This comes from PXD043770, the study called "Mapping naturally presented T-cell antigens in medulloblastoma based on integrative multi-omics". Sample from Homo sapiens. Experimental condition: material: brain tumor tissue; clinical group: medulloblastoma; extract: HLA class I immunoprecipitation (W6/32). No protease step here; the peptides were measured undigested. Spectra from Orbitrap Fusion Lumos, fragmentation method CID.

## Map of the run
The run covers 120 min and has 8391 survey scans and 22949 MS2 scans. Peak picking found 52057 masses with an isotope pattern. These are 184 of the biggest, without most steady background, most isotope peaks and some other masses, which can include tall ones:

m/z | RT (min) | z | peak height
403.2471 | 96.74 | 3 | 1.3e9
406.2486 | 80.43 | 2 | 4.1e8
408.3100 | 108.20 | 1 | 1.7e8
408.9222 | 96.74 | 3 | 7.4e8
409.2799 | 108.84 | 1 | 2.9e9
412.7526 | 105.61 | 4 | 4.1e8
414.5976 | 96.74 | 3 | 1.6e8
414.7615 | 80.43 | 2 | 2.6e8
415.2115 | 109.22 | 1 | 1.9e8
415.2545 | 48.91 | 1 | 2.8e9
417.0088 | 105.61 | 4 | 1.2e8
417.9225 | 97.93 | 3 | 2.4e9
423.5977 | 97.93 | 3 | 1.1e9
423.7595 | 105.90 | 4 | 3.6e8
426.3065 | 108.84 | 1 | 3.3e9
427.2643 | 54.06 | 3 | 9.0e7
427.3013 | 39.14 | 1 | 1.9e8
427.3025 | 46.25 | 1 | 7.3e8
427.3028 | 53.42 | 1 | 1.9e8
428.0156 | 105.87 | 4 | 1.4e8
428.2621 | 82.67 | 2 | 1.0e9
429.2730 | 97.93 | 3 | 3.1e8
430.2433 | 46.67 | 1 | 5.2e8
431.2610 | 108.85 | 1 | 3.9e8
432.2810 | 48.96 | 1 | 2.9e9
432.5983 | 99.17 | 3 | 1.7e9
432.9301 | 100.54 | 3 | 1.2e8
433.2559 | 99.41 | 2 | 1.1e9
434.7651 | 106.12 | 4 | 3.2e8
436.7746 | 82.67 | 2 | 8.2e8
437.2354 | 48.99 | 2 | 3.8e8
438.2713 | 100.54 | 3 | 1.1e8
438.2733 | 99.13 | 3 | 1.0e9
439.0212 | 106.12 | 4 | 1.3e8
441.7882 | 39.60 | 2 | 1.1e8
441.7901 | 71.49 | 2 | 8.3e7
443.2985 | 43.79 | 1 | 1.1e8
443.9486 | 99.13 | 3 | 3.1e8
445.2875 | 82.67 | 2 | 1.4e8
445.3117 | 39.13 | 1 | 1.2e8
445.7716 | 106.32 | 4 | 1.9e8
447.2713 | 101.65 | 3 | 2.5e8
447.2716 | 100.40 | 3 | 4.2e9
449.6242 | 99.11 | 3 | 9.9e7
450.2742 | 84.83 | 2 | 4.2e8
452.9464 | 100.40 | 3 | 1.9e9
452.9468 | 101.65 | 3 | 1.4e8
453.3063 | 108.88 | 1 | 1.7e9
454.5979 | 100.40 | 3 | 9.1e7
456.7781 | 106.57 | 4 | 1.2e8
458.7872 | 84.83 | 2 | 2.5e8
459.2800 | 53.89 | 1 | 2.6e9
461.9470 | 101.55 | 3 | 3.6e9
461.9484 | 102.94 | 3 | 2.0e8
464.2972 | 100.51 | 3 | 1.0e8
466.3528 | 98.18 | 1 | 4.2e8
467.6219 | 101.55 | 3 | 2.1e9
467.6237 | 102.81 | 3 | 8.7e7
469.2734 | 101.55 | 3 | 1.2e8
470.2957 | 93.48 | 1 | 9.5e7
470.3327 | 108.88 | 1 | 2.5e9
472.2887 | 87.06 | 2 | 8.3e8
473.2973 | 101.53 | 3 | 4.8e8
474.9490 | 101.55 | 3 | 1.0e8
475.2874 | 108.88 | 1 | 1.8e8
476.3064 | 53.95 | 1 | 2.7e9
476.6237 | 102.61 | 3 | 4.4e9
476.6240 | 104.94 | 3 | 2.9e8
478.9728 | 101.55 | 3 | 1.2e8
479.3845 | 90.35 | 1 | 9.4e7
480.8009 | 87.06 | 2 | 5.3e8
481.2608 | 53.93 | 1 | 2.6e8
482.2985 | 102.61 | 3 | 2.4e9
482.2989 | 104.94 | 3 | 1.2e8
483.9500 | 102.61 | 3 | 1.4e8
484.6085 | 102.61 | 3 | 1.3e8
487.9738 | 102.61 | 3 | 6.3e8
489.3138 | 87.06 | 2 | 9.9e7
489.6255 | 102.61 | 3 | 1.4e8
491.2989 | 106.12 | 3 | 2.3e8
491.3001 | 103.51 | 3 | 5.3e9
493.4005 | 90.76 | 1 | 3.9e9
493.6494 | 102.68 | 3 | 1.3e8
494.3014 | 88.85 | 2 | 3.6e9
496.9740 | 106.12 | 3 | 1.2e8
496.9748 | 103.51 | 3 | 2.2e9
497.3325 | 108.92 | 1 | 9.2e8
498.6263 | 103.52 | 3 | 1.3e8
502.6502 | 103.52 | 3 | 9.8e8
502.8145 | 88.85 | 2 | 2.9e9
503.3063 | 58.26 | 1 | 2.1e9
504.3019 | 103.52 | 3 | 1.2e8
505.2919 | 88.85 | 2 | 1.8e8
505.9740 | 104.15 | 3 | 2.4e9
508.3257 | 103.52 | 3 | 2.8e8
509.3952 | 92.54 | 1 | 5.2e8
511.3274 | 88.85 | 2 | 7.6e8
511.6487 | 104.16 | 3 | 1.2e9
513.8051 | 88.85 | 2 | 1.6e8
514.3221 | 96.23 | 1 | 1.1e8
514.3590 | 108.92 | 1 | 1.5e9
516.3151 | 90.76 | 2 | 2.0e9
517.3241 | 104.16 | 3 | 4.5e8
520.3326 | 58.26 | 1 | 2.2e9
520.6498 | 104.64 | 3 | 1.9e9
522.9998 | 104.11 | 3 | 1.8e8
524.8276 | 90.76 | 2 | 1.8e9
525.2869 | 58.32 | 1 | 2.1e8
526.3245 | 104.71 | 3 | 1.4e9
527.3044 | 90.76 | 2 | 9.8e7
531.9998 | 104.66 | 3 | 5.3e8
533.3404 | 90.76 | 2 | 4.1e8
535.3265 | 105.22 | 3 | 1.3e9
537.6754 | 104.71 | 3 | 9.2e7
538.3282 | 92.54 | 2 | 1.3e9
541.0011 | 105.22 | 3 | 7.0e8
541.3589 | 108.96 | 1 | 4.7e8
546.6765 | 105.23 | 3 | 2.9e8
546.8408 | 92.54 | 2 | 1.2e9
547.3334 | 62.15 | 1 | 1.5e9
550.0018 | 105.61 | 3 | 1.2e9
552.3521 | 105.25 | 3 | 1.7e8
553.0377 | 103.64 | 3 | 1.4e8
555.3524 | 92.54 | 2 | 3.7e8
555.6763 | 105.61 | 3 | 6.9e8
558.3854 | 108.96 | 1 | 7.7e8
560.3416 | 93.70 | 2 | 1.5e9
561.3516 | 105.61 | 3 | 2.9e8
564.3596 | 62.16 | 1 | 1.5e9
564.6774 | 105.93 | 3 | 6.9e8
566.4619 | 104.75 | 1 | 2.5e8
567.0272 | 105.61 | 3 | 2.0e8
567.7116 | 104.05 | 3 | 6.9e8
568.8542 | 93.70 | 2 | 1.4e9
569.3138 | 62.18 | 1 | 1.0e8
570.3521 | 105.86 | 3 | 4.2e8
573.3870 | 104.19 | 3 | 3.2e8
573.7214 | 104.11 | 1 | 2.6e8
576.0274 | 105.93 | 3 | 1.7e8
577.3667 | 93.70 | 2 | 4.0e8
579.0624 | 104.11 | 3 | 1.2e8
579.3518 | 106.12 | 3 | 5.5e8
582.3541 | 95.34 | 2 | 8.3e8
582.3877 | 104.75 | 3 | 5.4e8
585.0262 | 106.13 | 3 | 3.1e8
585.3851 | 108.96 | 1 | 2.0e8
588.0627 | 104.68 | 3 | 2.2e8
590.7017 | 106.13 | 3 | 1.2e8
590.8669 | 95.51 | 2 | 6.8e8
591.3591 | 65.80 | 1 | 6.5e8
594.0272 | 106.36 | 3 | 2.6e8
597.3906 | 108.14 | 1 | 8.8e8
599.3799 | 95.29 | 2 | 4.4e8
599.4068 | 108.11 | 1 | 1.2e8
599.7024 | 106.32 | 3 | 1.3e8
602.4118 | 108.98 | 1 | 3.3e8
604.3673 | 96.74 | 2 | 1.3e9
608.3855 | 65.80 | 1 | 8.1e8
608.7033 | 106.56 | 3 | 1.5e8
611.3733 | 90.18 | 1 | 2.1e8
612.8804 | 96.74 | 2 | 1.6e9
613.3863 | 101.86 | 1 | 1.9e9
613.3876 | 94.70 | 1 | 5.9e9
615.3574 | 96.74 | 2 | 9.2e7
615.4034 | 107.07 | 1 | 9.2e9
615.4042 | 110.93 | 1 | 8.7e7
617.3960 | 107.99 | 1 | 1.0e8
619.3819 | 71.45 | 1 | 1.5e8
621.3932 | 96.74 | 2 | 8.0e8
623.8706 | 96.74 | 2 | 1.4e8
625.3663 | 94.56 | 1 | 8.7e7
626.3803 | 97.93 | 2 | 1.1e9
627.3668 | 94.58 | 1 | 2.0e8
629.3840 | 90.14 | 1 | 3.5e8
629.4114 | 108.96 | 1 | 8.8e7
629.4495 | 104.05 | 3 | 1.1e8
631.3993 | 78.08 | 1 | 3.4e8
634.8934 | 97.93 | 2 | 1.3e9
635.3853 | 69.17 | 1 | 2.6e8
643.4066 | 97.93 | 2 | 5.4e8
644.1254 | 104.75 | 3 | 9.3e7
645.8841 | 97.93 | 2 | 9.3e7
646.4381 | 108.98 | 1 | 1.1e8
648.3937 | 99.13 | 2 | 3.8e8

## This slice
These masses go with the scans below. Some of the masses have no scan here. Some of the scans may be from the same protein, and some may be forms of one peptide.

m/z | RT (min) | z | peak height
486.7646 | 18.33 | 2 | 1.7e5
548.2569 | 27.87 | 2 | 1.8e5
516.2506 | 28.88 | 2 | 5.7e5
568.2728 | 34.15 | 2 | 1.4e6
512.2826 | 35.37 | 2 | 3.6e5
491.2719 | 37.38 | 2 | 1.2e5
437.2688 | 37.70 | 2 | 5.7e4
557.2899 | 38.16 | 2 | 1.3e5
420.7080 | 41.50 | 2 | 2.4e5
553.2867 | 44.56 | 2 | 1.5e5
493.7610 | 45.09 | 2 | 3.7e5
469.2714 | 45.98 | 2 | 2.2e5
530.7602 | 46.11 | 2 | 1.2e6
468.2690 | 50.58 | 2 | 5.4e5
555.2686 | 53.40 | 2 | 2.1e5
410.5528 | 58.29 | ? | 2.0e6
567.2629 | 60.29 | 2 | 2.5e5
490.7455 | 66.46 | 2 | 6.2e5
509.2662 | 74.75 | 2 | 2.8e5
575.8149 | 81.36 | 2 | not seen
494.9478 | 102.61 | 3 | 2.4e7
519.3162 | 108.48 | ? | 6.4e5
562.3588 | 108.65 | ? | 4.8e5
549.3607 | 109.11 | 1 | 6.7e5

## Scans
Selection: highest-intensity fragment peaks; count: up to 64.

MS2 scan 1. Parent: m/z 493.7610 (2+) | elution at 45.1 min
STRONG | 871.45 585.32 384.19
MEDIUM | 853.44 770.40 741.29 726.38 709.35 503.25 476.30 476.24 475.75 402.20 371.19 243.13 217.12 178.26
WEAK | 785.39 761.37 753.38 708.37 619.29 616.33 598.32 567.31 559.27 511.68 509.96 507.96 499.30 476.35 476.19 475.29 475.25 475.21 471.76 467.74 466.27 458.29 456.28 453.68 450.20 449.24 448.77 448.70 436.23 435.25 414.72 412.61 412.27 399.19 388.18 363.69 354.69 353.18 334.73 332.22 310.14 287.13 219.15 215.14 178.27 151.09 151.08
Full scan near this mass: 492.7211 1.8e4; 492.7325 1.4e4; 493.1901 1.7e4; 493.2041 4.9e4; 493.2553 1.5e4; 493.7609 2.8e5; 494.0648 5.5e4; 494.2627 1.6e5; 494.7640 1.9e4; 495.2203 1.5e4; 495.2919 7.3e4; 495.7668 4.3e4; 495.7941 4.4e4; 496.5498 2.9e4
Peak assignments:
y2 217.12
y4 402.20
y5 503.25
y6 616.33
b2 243.13
b3 371.19
b5 585.32
b7 770.40
b8 871.45
y4-H2O 384.19
y6-H2O 598.32
y7-H2O 726.38
b3-H2O 353.18
b4-H2O 466.27
b5-H2O 567.31
b7-NH3 753.38
b8-H2O 853.44
a2 215.14
internal TGQ 287.13
internal TGQT 388.18
Leading candidate: LEQLTGQTP
P(correct): 0.99
From: Large ribosomal subunit protein uL5 (RPL11, P62913)

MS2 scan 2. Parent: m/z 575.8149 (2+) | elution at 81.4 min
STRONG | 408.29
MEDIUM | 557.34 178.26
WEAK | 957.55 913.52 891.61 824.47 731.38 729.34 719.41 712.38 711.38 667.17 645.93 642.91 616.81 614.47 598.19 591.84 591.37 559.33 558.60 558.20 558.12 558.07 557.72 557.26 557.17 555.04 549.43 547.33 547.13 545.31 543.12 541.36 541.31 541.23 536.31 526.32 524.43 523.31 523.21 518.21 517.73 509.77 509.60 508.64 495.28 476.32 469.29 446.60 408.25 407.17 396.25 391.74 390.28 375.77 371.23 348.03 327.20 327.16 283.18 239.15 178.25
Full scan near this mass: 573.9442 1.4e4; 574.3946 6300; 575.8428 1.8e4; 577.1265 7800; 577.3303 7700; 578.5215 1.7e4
Peak assignments: none made
Leading candidate: unknown

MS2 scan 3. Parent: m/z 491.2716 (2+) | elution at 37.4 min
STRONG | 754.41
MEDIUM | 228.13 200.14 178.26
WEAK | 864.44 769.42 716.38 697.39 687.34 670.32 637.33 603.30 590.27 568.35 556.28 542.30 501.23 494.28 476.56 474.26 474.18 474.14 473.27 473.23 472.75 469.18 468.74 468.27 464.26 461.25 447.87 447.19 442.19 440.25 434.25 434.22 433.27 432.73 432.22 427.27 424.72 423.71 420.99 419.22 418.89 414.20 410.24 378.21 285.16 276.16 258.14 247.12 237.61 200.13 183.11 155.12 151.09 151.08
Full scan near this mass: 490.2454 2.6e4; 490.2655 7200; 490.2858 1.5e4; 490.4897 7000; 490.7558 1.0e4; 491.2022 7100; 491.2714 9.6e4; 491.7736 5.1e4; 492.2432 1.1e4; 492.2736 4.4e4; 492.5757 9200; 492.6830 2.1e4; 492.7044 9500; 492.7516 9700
Peak assignments:
y4 440.25
y5 568.35
y6 697.39
y7 754.41
y8²⁺ 434.25
b2 228.13
b3 285.16
b4 414.20
b5 542.30
b8²⁺ 432.73
a2 200.14
internal EK 258.14
Leading candidate: NIGEKPPQV
P(correct): 0.99
From: FERM domain-containing protein 4B (FRMD4B, Q9Y2L6)

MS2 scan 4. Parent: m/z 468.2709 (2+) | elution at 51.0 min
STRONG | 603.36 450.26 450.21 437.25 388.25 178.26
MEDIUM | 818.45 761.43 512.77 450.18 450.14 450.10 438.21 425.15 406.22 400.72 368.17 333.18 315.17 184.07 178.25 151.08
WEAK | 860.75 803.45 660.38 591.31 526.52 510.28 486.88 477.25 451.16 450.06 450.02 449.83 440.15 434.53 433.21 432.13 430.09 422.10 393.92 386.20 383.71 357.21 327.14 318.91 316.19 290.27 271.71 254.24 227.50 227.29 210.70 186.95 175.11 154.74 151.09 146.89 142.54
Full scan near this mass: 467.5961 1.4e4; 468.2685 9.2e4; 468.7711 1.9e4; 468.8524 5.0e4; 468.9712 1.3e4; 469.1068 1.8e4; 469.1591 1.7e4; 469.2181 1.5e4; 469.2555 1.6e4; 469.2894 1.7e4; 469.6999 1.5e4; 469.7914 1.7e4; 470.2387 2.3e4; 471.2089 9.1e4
Peak assignments: none made
Leading candidate: no peptide assigned
Several fragments fit a peptide of similar m/z: RLYGLGTGV, 2+, precursor 468.27. Ions: y2 175.11, y4 333.18, b5 603.36, b6 660.38, b7 761.43, b8 818.45

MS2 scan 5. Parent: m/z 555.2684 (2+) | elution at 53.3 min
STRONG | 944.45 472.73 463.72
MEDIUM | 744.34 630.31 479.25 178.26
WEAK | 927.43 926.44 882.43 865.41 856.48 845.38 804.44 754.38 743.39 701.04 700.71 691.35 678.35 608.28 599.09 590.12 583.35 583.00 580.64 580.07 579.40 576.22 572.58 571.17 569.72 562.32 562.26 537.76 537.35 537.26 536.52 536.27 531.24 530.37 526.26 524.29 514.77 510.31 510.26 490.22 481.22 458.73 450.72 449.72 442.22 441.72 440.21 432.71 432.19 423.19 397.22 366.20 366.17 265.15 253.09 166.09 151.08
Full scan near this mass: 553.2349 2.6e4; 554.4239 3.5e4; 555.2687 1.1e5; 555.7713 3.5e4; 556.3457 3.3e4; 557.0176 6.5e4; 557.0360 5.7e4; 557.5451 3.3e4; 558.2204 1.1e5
Peak assignments:
y1 166.09
y2 265.15
y3 366.20
y6 678.35
b4 432.19
b7 744.34
b8 845.38
b9 944.45
b9-H2O 926.44
b9-NH3 927.43
Leading candidate: VAM(ox)NPTNTVF
P(correct): 0.90
From: Heat shock cognate 71 kDa protein (HSPA8, P11142)

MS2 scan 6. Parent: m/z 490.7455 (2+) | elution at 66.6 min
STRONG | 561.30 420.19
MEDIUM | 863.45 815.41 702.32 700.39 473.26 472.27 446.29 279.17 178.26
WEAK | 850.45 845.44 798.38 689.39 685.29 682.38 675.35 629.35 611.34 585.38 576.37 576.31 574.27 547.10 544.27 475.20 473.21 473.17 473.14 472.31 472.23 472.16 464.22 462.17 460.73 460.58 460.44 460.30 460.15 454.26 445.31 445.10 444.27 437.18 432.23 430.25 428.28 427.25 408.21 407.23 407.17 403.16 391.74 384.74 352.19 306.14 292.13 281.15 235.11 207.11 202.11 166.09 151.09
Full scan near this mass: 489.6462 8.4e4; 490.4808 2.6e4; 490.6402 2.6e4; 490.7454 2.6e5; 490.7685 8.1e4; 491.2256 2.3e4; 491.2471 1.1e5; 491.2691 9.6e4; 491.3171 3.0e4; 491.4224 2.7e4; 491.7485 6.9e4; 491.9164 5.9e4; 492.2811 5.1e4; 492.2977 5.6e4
Peak assignments:
y1 166.09
y2 279.17
y3 407.23
y5 561.30
y6 675.35
b2 235.11
b3 306.14
b4 420.19
b6 574.27
b7 702.32
b8 815.41
y5-NH3 544.27
b4-NH3 403.16
b7-NH3 685.29
b8-NH3 798.38
a2 207.11
Leading candidate: YAANPGQLF
P(correct): 0.99
From: Tudor-interacting repair regulator protein (NUDT16L1, Q9BRJ7)
Probably co-isolated: ILDTSVAYV, 2+, precursor 490.77. Ions: y2 281.15, y3 352.19, b6 629.35, b7 700.39, b8 863.45

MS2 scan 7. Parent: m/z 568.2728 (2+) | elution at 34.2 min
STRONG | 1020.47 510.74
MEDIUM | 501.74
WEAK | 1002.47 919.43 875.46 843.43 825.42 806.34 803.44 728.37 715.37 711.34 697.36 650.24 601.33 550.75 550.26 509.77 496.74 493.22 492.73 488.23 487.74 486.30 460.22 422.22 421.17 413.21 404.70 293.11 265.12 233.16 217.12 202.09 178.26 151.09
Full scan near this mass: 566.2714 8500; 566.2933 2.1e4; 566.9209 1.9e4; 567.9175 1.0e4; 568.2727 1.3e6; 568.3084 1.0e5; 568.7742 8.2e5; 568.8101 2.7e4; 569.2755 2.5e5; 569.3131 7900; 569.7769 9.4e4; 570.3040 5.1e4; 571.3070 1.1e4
Peak assignments:
y2 217.12
y4 486.30
y5 601.33
y6 715.37
y7 843.43
y7²⁺ 422.22
b2 293.11
b3 421.17
b5 650.24
b6 806.34
b7 919.43
b7²⁺ 460.22
b8 1020.47
b8²⁺ 510.74
y6-H2O 697.36
y7-H2O 825.42
y7-H2O²⁺ 413.21
b8-H2O 1002.47
b8-H2O²⁺ 501.74
a2 265.12
Leading candidate: YEQNDRLTP
P(correct): 0.99
From: Moesin (MSN, P26038)

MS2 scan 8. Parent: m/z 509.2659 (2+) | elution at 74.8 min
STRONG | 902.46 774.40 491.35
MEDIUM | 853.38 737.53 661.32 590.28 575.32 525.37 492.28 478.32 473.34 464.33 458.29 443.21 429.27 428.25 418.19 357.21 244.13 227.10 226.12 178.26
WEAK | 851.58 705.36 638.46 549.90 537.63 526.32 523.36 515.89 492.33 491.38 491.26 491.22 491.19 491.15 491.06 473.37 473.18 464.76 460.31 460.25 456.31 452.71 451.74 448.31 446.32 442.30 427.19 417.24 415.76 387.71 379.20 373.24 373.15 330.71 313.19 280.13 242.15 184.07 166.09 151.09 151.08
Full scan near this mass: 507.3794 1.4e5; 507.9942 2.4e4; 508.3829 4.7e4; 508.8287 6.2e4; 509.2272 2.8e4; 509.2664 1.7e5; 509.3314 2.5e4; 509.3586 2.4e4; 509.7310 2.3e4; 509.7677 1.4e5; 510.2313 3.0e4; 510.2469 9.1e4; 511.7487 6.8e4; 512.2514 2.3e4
Peak assignments:
y2 244.13
y3 357.21
y4 428.25
y5 575.32
b4 443.21
b5 590.28
b6 661.32
b7 774.40
b8 902.46
y2-H2O 226.12
y2-NH3 227.10
internal IQ 242.15
internal AIQ 313.19
internal FAIQ 460.25
Leading candidate: AELEFAIQP
P(correct): 0.99
From: Moesin (MSN, P26038) (or a close relative)

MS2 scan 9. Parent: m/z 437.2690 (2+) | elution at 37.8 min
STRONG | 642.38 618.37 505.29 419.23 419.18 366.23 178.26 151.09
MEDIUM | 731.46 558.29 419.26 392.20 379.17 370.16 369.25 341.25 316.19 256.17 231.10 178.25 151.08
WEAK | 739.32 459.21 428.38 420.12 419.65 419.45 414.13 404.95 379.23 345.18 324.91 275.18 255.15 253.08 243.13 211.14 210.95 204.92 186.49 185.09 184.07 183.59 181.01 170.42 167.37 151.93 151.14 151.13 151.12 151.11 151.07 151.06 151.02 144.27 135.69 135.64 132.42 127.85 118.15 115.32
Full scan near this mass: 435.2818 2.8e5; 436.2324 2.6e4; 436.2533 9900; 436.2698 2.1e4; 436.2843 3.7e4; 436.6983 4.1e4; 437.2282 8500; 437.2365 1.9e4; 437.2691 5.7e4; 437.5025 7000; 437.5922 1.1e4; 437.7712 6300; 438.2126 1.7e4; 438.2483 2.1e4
Peak assignments:
y2 255.15
y3 392.20
y4 505.29
y5 618.37
y6 731.46
y6²⁺ 366.23
b3 256.17
b4 369.25
a4 341.25
Leading candidate: AALIIHHV
P(correct): 0.99
From: Paired amphipathic helix protein Sin3a (SIN3A, Q96ST3)

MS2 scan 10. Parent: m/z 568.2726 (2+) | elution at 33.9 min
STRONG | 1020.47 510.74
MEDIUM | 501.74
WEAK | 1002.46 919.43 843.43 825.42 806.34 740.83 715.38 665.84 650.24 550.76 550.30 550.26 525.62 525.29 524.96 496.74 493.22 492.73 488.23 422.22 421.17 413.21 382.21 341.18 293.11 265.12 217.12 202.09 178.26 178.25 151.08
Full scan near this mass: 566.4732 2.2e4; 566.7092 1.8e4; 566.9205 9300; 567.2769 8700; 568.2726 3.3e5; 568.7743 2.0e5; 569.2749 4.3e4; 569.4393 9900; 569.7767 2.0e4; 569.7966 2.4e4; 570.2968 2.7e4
Same precursor as scan 7 and at about the same time. Shared peaks include scan 7's b6, b7, b8, b8²⁺, y2, y6, y7 and y7²⁺.
Peak assignments:
y2 217.12
y6 715.38
y7 843.43
y7²⁺ 422.22
b2 293.11
b3 421.17
b5 650.24
b6 806.34
b7 919.43
b8 1020.47
b8²⁺ 510.74
y7-H2O 825.42
y7-H2O²⁺ 413.21
b8-H2O 1002.46
b8-H2O²⁺ 501.74
a2 265.12
Leading candidate: YEQNDRLTP
P(correct): 0.99
From: Moesin (MSN, P26038)

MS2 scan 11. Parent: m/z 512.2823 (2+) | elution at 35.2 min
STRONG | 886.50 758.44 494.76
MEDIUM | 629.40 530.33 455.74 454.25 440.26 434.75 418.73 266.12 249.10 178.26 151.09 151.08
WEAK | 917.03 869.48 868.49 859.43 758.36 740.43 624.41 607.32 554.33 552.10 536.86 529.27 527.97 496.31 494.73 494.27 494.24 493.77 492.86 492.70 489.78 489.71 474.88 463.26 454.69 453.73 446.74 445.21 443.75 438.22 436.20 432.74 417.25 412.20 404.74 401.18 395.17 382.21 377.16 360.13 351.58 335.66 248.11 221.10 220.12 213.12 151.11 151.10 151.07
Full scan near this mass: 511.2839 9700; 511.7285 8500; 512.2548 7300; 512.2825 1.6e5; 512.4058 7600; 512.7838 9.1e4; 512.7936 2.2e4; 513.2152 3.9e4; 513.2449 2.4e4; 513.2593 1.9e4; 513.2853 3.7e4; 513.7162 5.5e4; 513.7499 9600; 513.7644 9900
Peak assignments:
y3 417.25
y4 530.33
y5 629.40
y6 758.44
y7 886.50
y7²⁺ 443.75
b2 266.12
b3 395.17
b4 494.24
b5 607.32
b6²⁺ 382.21
b7²⁺ 446.74
y6-H2O 740.43
y7-H2O 868.49
y7-NH3 869.48
y7-H2O²⁺ 434.75
b2-H2O 248.11
b2-NH3 249.10
b3-H2O 377.16
b7-NH3²⁺ 438.22
Leading candidate: HQEVLREI
P(correct): 0.99
From: Antigen peptide transporter 2 (TAP2, Q03519)
Probably co-isolated: REDKPPLAV, 2+, precursor 512.79. Ions: b3 401.18, y5 496.31, b4 529.27, y6 624.41

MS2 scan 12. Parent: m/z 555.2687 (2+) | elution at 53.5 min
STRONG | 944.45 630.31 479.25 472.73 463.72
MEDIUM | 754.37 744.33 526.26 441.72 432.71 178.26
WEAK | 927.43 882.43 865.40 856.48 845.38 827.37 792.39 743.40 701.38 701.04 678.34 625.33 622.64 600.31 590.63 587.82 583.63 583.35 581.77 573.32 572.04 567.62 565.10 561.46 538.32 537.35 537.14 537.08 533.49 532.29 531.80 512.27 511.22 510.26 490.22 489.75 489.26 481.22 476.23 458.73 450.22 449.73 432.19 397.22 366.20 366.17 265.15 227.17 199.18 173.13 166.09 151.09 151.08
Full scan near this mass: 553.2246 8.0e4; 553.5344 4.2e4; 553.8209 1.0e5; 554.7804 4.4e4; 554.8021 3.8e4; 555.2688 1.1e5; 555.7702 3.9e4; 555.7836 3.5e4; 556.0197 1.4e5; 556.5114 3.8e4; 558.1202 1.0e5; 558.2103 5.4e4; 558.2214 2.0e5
Same precursor as scan 5 and at about the same time. Recurring here: scan 5's b4, b7, b8, b9, y1, y2, y3 and y6.
Peak assignments:
y1 166.09
y2 265.15
y3 366.20
y6 678.34
y7 792.39
b4 432.19
b7 744.33
b8 845.38
b9 944.45
b8-H2O 827.37
b9-NH3 927.43
Leading candidate: VAM(ox)NPTNTVF
P(correct): 0.99
From: Heat shock cognate 71 kDa protein (HSPA8, P11142)

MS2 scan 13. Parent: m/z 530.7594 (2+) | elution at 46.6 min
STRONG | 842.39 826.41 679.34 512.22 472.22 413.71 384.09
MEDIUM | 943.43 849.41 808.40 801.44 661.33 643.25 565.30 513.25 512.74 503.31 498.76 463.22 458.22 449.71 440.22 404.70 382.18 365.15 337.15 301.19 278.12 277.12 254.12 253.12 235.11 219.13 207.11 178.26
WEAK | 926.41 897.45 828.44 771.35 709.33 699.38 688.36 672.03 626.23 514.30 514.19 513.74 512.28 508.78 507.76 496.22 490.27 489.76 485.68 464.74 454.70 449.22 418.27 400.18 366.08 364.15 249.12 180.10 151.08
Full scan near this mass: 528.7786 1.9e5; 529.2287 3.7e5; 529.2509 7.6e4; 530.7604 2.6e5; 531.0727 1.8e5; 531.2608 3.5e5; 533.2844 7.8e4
Peak assignments:
y2 219.13
y4 418.27
y5 565.30
y6 679.34
y7 826.41
y7²⁺ 413.71
y8 897.45
b2 235.11
b3 382.18
b4 496.22
b5 643.25
b6 771.35
b7 842.39
b8 943.43
b8²⁺ 472.22
y6-H2O 661.33
y7-H2O 808.40
y7-H2O²⁺ 404.70
y8-H2O²⁺ 440.22
b5-NH3 626.23
b8-NH3 926.41
b8-H2O²⁺ 463.22
a2 207.11
p-CH4SO²⁺ 498.76
internal KAT 301.19
Leading candidate: YAFNM(ox)KATV
P(correct): 0.99
From: Heat shock cognate 71 kDa protein (HSPA8, P11142)

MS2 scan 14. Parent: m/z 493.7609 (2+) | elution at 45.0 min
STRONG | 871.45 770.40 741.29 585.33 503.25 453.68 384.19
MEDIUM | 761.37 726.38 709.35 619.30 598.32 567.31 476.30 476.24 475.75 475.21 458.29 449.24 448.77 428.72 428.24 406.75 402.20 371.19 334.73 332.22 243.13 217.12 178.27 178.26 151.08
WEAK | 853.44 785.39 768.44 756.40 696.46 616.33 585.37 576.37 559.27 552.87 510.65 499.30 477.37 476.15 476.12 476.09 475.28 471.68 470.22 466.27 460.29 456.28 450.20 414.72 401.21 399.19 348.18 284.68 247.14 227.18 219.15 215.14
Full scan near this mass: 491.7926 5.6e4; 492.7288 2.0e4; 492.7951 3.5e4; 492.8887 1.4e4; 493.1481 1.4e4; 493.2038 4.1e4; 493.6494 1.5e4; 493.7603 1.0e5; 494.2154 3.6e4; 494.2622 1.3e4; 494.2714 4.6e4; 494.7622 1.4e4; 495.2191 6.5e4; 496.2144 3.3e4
The same precursor as scan 1 and at about the same time. Recurring here: that scan's b3, b5, b7, b8, y2, y4, y5 and y6.
Peak assignments:
y2 217.12
y4 402.20
y5 503.25
y6 616.33
b2 243.13
b3 371.19
b5 585.33
b7 770.40
b8 871.45
y4-H2O 384.19
y6-H2O 598.32
y7-H2O 726.38
b4-H2O 466.27
b5-H2O 567.31
b8-H2O 853.44
a2 215.14
Leading candidate: LEQLTGQTP
P(correct): 0.99
From: Large ribosomal subunit protein uL5 (RPL11, P62913)

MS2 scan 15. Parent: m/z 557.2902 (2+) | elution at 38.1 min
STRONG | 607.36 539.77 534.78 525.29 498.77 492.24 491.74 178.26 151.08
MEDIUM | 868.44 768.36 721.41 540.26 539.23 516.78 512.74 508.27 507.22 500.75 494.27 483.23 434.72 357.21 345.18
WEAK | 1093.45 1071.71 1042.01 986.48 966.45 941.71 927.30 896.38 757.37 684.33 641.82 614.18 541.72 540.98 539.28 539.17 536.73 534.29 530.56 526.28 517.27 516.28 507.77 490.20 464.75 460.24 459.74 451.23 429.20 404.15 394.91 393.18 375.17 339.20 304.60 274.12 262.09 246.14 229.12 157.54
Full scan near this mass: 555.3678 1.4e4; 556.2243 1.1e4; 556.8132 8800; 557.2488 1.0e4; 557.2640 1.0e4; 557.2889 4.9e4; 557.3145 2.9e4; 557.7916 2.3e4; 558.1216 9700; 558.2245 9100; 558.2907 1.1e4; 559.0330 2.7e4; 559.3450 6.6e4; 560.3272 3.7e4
Peak assignments:
y2 246.14
y3 393.18
y4 507.22
y6 757.37
b3 357.21
b4 494.27
b5 607.36
b6 721.41
b7 868.44
b7²⁺ 434.72
b8²⁺ 491.74
y2-NH3 229.12
y3-H2O 375.17
y4-NH3 490.20
b3-H2O 339.20
b8-NH3²⁺ 483.23
p-CH4SO²⁺ 525.29
Leading candidate: KLDHINM(ox)NL
P(correct): 0.95
From: Erbin (ERBIN, Q96RT1)

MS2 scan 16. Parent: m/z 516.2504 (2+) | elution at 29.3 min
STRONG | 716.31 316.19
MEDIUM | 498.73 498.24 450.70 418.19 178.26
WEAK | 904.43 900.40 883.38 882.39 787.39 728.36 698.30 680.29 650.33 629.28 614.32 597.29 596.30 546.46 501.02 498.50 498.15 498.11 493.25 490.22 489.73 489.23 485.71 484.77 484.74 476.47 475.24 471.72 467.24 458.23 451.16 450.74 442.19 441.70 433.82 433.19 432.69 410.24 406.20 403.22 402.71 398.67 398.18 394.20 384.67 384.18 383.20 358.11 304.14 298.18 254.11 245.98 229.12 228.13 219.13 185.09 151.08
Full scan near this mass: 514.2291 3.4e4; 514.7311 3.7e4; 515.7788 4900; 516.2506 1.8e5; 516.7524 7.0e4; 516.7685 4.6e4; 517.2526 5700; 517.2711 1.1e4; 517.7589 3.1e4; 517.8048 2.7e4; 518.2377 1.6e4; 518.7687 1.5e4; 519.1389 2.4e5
Peak assignments:
y2 219.13
y3 316.19
y4 403.22
y6 614.32
y7 728.36
b2 304.14
b3 418.19
b5 629.28
b6 716.31
b8 900.40
b8²⁺ 450.70
y3-H2O 298.18
y6-H2O 596.30
y6-NH3 597.29
b6-H2O 698.30
b7-H2O²⁺ 398.18
b7-NH3²⁺ 398.67
b8-H2O 882.39
b8-NH3 883.38
b8-H2O²⁺ 441.70
b8-NH3²⁺ 442.19
internal SP 185.09
Leading candidate: RM(ox)NPNSPSI
P(correct): 0.99
From: Enhancer of rudimentary homolog (ERH, P84090)

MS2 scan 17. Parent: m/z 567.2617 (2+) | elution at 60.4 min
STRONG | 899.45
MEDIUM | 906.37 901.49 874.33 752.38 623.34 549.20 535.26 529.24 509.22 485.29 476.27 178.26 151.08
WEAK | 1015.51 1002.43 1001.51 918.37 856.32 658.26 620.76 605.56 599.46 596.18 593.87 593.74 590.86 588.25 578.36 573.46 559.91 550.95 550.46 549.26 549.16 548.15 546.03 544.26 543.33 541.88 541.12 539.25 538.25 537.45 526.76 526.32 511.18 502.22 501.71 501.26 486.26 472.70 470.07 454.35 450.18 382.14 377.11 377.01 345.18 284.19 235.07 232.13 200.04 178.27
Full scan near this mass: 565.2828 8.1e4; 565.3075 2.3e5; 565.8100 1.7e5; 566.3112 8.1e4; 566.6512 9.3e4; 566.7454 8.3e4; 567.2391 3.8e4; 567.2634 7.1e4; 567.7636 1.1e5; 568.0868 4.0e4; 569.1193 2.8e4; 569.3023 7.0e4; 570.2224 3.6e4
Peak assignments:
y4 476.27
y5 623.34
y6 752.38
y7 899.45
b2 235.07
b3 382.14
b4 511.18
b5 658.26
b7 874.33
b8 1002.43
b8²⁺ 501.71
b7-H2O 856.32
p-CH4SO²⁺ 535.26
internal SEK 345.18
b8²⁺ iso1 502.22
Leading candidate: SM(ox)FEFSEKL
P(correct): 0.99
From: Nuclear receptor subfamily 1 group D member 2 (NR1D2, Q14995)

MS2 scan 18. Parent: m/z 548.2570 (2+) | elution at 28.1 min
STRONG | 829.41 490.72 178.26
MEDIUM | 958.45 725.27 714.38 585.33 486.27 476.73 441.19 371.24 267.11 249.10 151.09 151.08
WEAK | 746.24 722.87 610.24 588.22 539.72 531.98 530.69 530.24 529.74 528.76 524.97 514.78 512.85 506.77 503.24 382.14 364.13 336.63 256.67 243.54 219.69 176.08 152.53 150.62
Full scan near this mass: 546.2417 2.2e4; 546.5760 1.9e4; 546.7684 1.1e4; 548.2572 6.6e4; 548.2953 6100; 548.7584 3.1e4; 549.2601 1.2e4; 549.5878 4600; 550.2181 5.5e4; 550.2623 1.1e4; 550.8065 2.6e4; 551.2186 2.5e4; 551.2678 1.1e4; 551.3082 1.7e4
Peak assignments:
y3 371.24
y4 486.27
y5 585.33
y6 714.38
y7 829.41
y8 958.45
b2 267.11
b3 382.14
b5 610.24
b6 725.27
b7²⁺ 441.19
b8²⁺ 490.72
b2-H2O 249.10
b3-H2O 364.13
Leading candidate: HEDEVDRVP
P(correct): 0.99
From: FERM domain-containing protein 4B (FRMD4B, Q9Y2L6)

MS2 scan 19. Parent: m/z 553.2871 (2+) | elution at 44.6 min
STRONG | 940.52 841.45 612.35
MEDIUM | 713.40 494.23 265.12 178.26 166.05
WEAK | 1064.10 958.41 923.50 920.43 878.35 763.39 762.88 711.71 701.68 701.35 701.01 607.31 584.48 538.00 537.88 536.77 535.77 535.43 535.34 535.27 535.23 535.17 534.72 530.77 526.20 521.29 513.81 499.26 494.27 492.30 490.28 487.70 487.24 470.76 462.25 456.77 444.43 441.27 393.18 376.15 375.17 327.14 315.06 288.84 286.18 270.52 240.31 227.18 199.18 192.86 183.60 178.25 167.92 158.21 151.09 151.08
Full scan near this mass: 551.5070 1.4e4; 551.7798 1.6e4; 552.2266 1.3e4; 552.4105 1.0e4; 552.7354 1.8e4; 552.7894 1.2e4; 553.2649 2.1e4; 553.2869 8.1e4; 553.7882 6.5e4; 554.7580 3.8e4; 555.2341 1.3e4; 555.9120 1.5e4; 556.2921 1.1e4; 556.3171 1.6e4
Peak assignments:
y1 166.05
y2 265.12
y3 393.18
y4 494.23
y5 607.31
b4 499.26
b5 612.35
b6 713.40
b7 841.45
b8 940.52
b8²⁺ 470.76
y3-H2O 375.17
y3-NH3 376.15
b8-NH3 923.50
b8-NH3²⁺ 462.25
p-CH4SO²⁺ 521.29
Leading candidate: RLDNITQVM(ox)
P(correct): 0.99
From: Sestrin-3 (SESN3, P58005)

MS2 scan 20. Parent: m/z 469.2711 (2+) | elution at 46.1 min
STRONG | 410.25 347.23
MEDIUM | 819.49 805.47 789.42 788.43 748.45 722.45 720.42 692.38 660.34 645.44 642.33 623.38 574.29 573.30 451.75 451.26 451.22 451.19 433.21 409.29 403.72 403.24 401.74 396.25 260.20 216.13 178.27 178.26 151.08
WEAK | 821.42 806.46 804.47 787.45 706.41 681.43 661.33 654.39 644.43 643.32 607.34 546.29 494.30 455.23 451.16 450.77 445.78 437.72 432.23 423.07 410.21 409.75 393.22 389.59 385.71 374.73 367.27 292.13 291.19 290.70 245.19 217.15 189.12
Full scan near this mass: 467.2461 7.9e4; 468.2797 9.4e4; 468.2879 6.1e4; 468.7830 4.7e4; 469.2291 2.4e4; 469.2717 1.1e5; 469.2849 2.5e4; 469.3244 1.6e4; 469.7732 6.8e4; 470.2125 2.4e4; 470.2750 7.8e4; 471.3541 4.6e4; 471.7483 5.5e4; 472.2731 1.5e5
Peak assignments:
y2 260.20
y3 347.23
y5 623.38
y6 722.45
b7²⁺ 403.72
b5-H2O 573.30
b5-NH3 574.29
b6-H2O 660.34
b7-H2O 788.43
b7-NH3 789.42
Leading candidate: QSVYISKI
P(correct): 0.90
From: X-ray repair cross-complementing protein 6 (XRCC6, P12956)

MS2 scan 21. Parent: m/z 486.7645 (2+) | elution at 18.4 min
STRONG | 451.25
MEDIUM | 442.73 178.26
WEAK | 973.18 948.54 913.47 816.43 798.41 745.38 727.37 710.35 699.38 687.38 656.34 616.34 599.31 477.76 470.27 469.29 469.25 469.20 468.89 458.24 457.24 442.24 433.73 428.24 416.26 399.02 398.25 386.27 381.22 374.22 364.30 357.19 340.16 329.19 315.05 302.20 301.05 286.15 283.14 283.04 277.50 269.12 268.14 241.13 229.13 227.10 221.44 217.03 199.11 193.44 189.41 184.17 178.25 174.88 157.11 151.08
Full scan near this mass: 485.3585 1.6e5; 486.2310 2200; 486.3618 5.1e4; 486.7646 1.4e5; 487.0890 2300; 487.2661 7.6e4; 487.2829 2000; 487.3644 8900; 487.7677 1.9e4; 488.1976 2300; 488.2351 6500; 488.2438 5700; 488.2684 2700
Peak assignments:
y4 374.22
y6 616.34
y7 687.38
y8 816.43
b2 286.15
b3 357.19
b5 599.31
b6 656.34
b7 727.37
b8²⁺ 442.24
y2-NH3 229.13
y5-NH3 470.27
y8-H2O 798.41
b2-H2O 268.14
b2-NH3 269.12
b3-NH3 340.16
b4-NH3 469.20
b7-NH3 710.35
b8-NH3²⁺ 433.73
a3 329.19
a7 699.38
p-H2O²⁺ 477.76
internal LGAR 398.25
Leading candidate: REAELGARA
P(correct): 0.99
From: Polyadenylate-binding protein 1 (PABPC1, P11940) (or a close relative)

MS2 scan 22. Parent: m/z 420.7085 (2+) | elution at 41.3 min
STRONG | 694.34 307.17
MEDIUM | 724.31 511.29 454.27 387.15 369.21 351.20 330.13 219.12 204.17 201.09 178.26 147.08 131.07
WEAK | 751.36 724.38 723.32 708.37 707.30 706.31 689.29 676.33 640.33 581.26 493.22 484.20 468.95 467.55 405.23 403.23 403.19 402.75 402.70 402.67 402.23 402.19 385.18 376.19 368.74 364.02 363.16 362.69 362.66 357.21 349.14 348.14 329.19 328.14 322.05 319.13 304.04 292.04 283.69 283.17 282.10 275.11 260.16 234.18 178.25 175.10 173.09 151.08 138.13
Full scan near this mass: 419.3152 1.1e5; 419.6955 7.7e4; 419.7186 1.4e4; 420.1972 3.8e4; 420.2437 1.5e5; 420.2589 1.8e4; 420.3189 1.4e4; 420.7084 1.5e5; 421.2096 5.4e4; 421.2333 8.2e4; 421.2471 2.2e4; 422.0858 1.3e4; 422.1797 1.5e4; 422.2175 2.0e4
Peak assignments:
y2 147.08
y3 260.16
y4 357.21
y5 454.27
y6 511.29
y7 640.33
b2 201.09
b3 330.13
b4 387.15
b5 484.20
b6 581.26
b7 694.34
b8 751.36
b7-H2O 676.33
a2 173.09
Leading candidate: AEEGPPLGA
P(correct): 0.99
From: Cytoplasmic 60S subunit biogenesis factor ZNF622 (ZNF622, Q969S3)

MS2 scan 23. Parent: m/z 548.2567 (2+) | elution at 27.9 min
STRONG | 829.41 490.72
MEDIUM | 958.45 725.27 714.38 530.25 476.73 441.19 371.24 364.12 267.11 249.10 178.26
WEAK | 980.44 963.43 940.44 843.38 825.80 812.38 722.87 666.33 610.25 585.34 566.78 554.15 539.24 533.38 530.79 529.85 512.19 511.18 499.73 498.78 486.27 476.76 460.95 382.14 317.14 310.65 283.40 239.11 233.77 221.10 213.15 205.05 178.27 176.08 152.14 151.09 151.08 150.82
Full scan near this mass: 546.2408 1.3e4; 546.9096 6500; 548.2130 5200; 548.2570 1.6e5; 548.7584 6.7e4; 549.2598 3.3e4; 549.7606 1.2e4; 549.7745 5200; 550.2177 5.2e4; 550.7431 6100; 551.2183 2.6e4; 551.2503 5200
The same precursor as scan 18 and at about the same time. Recurring here: that scan's b7²⁺, b8²⁺, y3, y4, y5, y6, y7 and y8.
Peak assignments:
y3 371.24
y4 486.27
y5 585.34
y6 714.38
y7 829.41
y8 958.45
b2 267.11
b3 382.14
b4 511.18
b5 610.25
b6 725.27
b7²⁺ 441.19
b8 980.44
b8²⁺ 490.72
y7-NH3 812.38
y8-H2O 940.44
b2-H2O 249.10
b3-H2O 364.12
a2 239.11
Leading candidate: HEDEVDRVP
P(correct): 0.99
From: FERM domain-containing protein 4B (FRMD4B, Q9Y2L6)

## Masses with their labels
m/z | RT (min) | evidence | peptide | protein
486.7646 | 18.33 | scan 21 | REAELGARA | PABPC1 (or a close relative)
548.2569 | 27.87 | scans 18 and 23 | HEDEVDRVP | FRMD4B
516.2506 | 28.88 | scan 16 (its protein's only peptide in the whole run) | RM(ox)NPNSPSI | ERH (rests on one peptide)
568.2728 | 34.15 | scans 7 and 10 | YEQNDRLTP | MSN
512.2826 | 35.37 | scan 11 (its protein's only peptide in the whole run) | HQEVLREI | TAP2 (rests on one peptide)
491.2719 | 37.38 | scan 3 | NIGEKPPQV | FRMD4B
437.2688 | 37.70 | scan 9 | AALIIHHV | SIN3A
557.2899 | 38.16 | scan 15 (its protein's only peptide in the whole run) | KLDHINM(ox)NL | ERBIN (rests on one peptide)
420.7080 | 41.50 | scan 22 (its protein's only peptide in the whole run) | AEEGPPLGA | ZNF622 (rests on one peptide)
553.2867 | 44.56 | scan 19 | RLDNITQVM(ox) | SESN3
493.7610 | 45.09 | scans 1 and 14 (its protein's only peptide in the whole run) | LEQLTGQTP | RPL11 (rests on one peptide)
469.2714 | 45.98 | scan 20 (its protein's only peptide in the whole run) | QSVYISKI | XRCC6 (rests on one peptide)
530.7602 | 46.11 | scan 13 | YAFNM(ox)KATV | HSPA8
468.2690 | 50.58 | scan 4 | unlabelled | -
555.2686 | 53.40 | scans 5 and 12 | VAM(ox)NPTNTVF | HSPA8
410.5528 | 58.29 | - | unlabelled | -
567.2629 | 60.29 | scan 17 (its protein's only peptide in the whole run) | SM(ox)FEFSEKL | NR1D2 (rests on one peptide)
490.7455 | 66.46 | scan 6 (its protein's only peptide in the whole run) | YAANPGQLF | NUDT16L1 (rests on one peptide)
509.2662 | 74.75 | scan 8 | AELEFAIQP | MSN (or a close relative)
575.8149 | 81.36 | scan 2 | unlabelled | -
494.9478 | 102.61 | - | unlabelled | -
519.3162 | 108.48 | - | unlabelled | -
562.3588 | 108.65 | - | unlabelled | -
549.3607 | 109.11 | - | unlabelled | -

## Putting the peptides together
- Scans 3, 18 and 23: 2 peptides of FERM domain-containing protein 4B (FRMD4B, Q9Y2L6). These scans cover residues 469-477 and 858-866 of its 1034 residues.
- Scans 5, 12 and 13: 2 peptides of Heat shock cognate 71 kDa protein (HSPA8, P11142). These scans cover residues 59-68 and 545-553 of its 646 residues.
- Scans 7, 8 and 10: 2 peptides of Moesin (MSN, P26038). These scans cover residues 14-22 and 228-236 of its 577 residues. 1 of the peptides could also come from a close relative.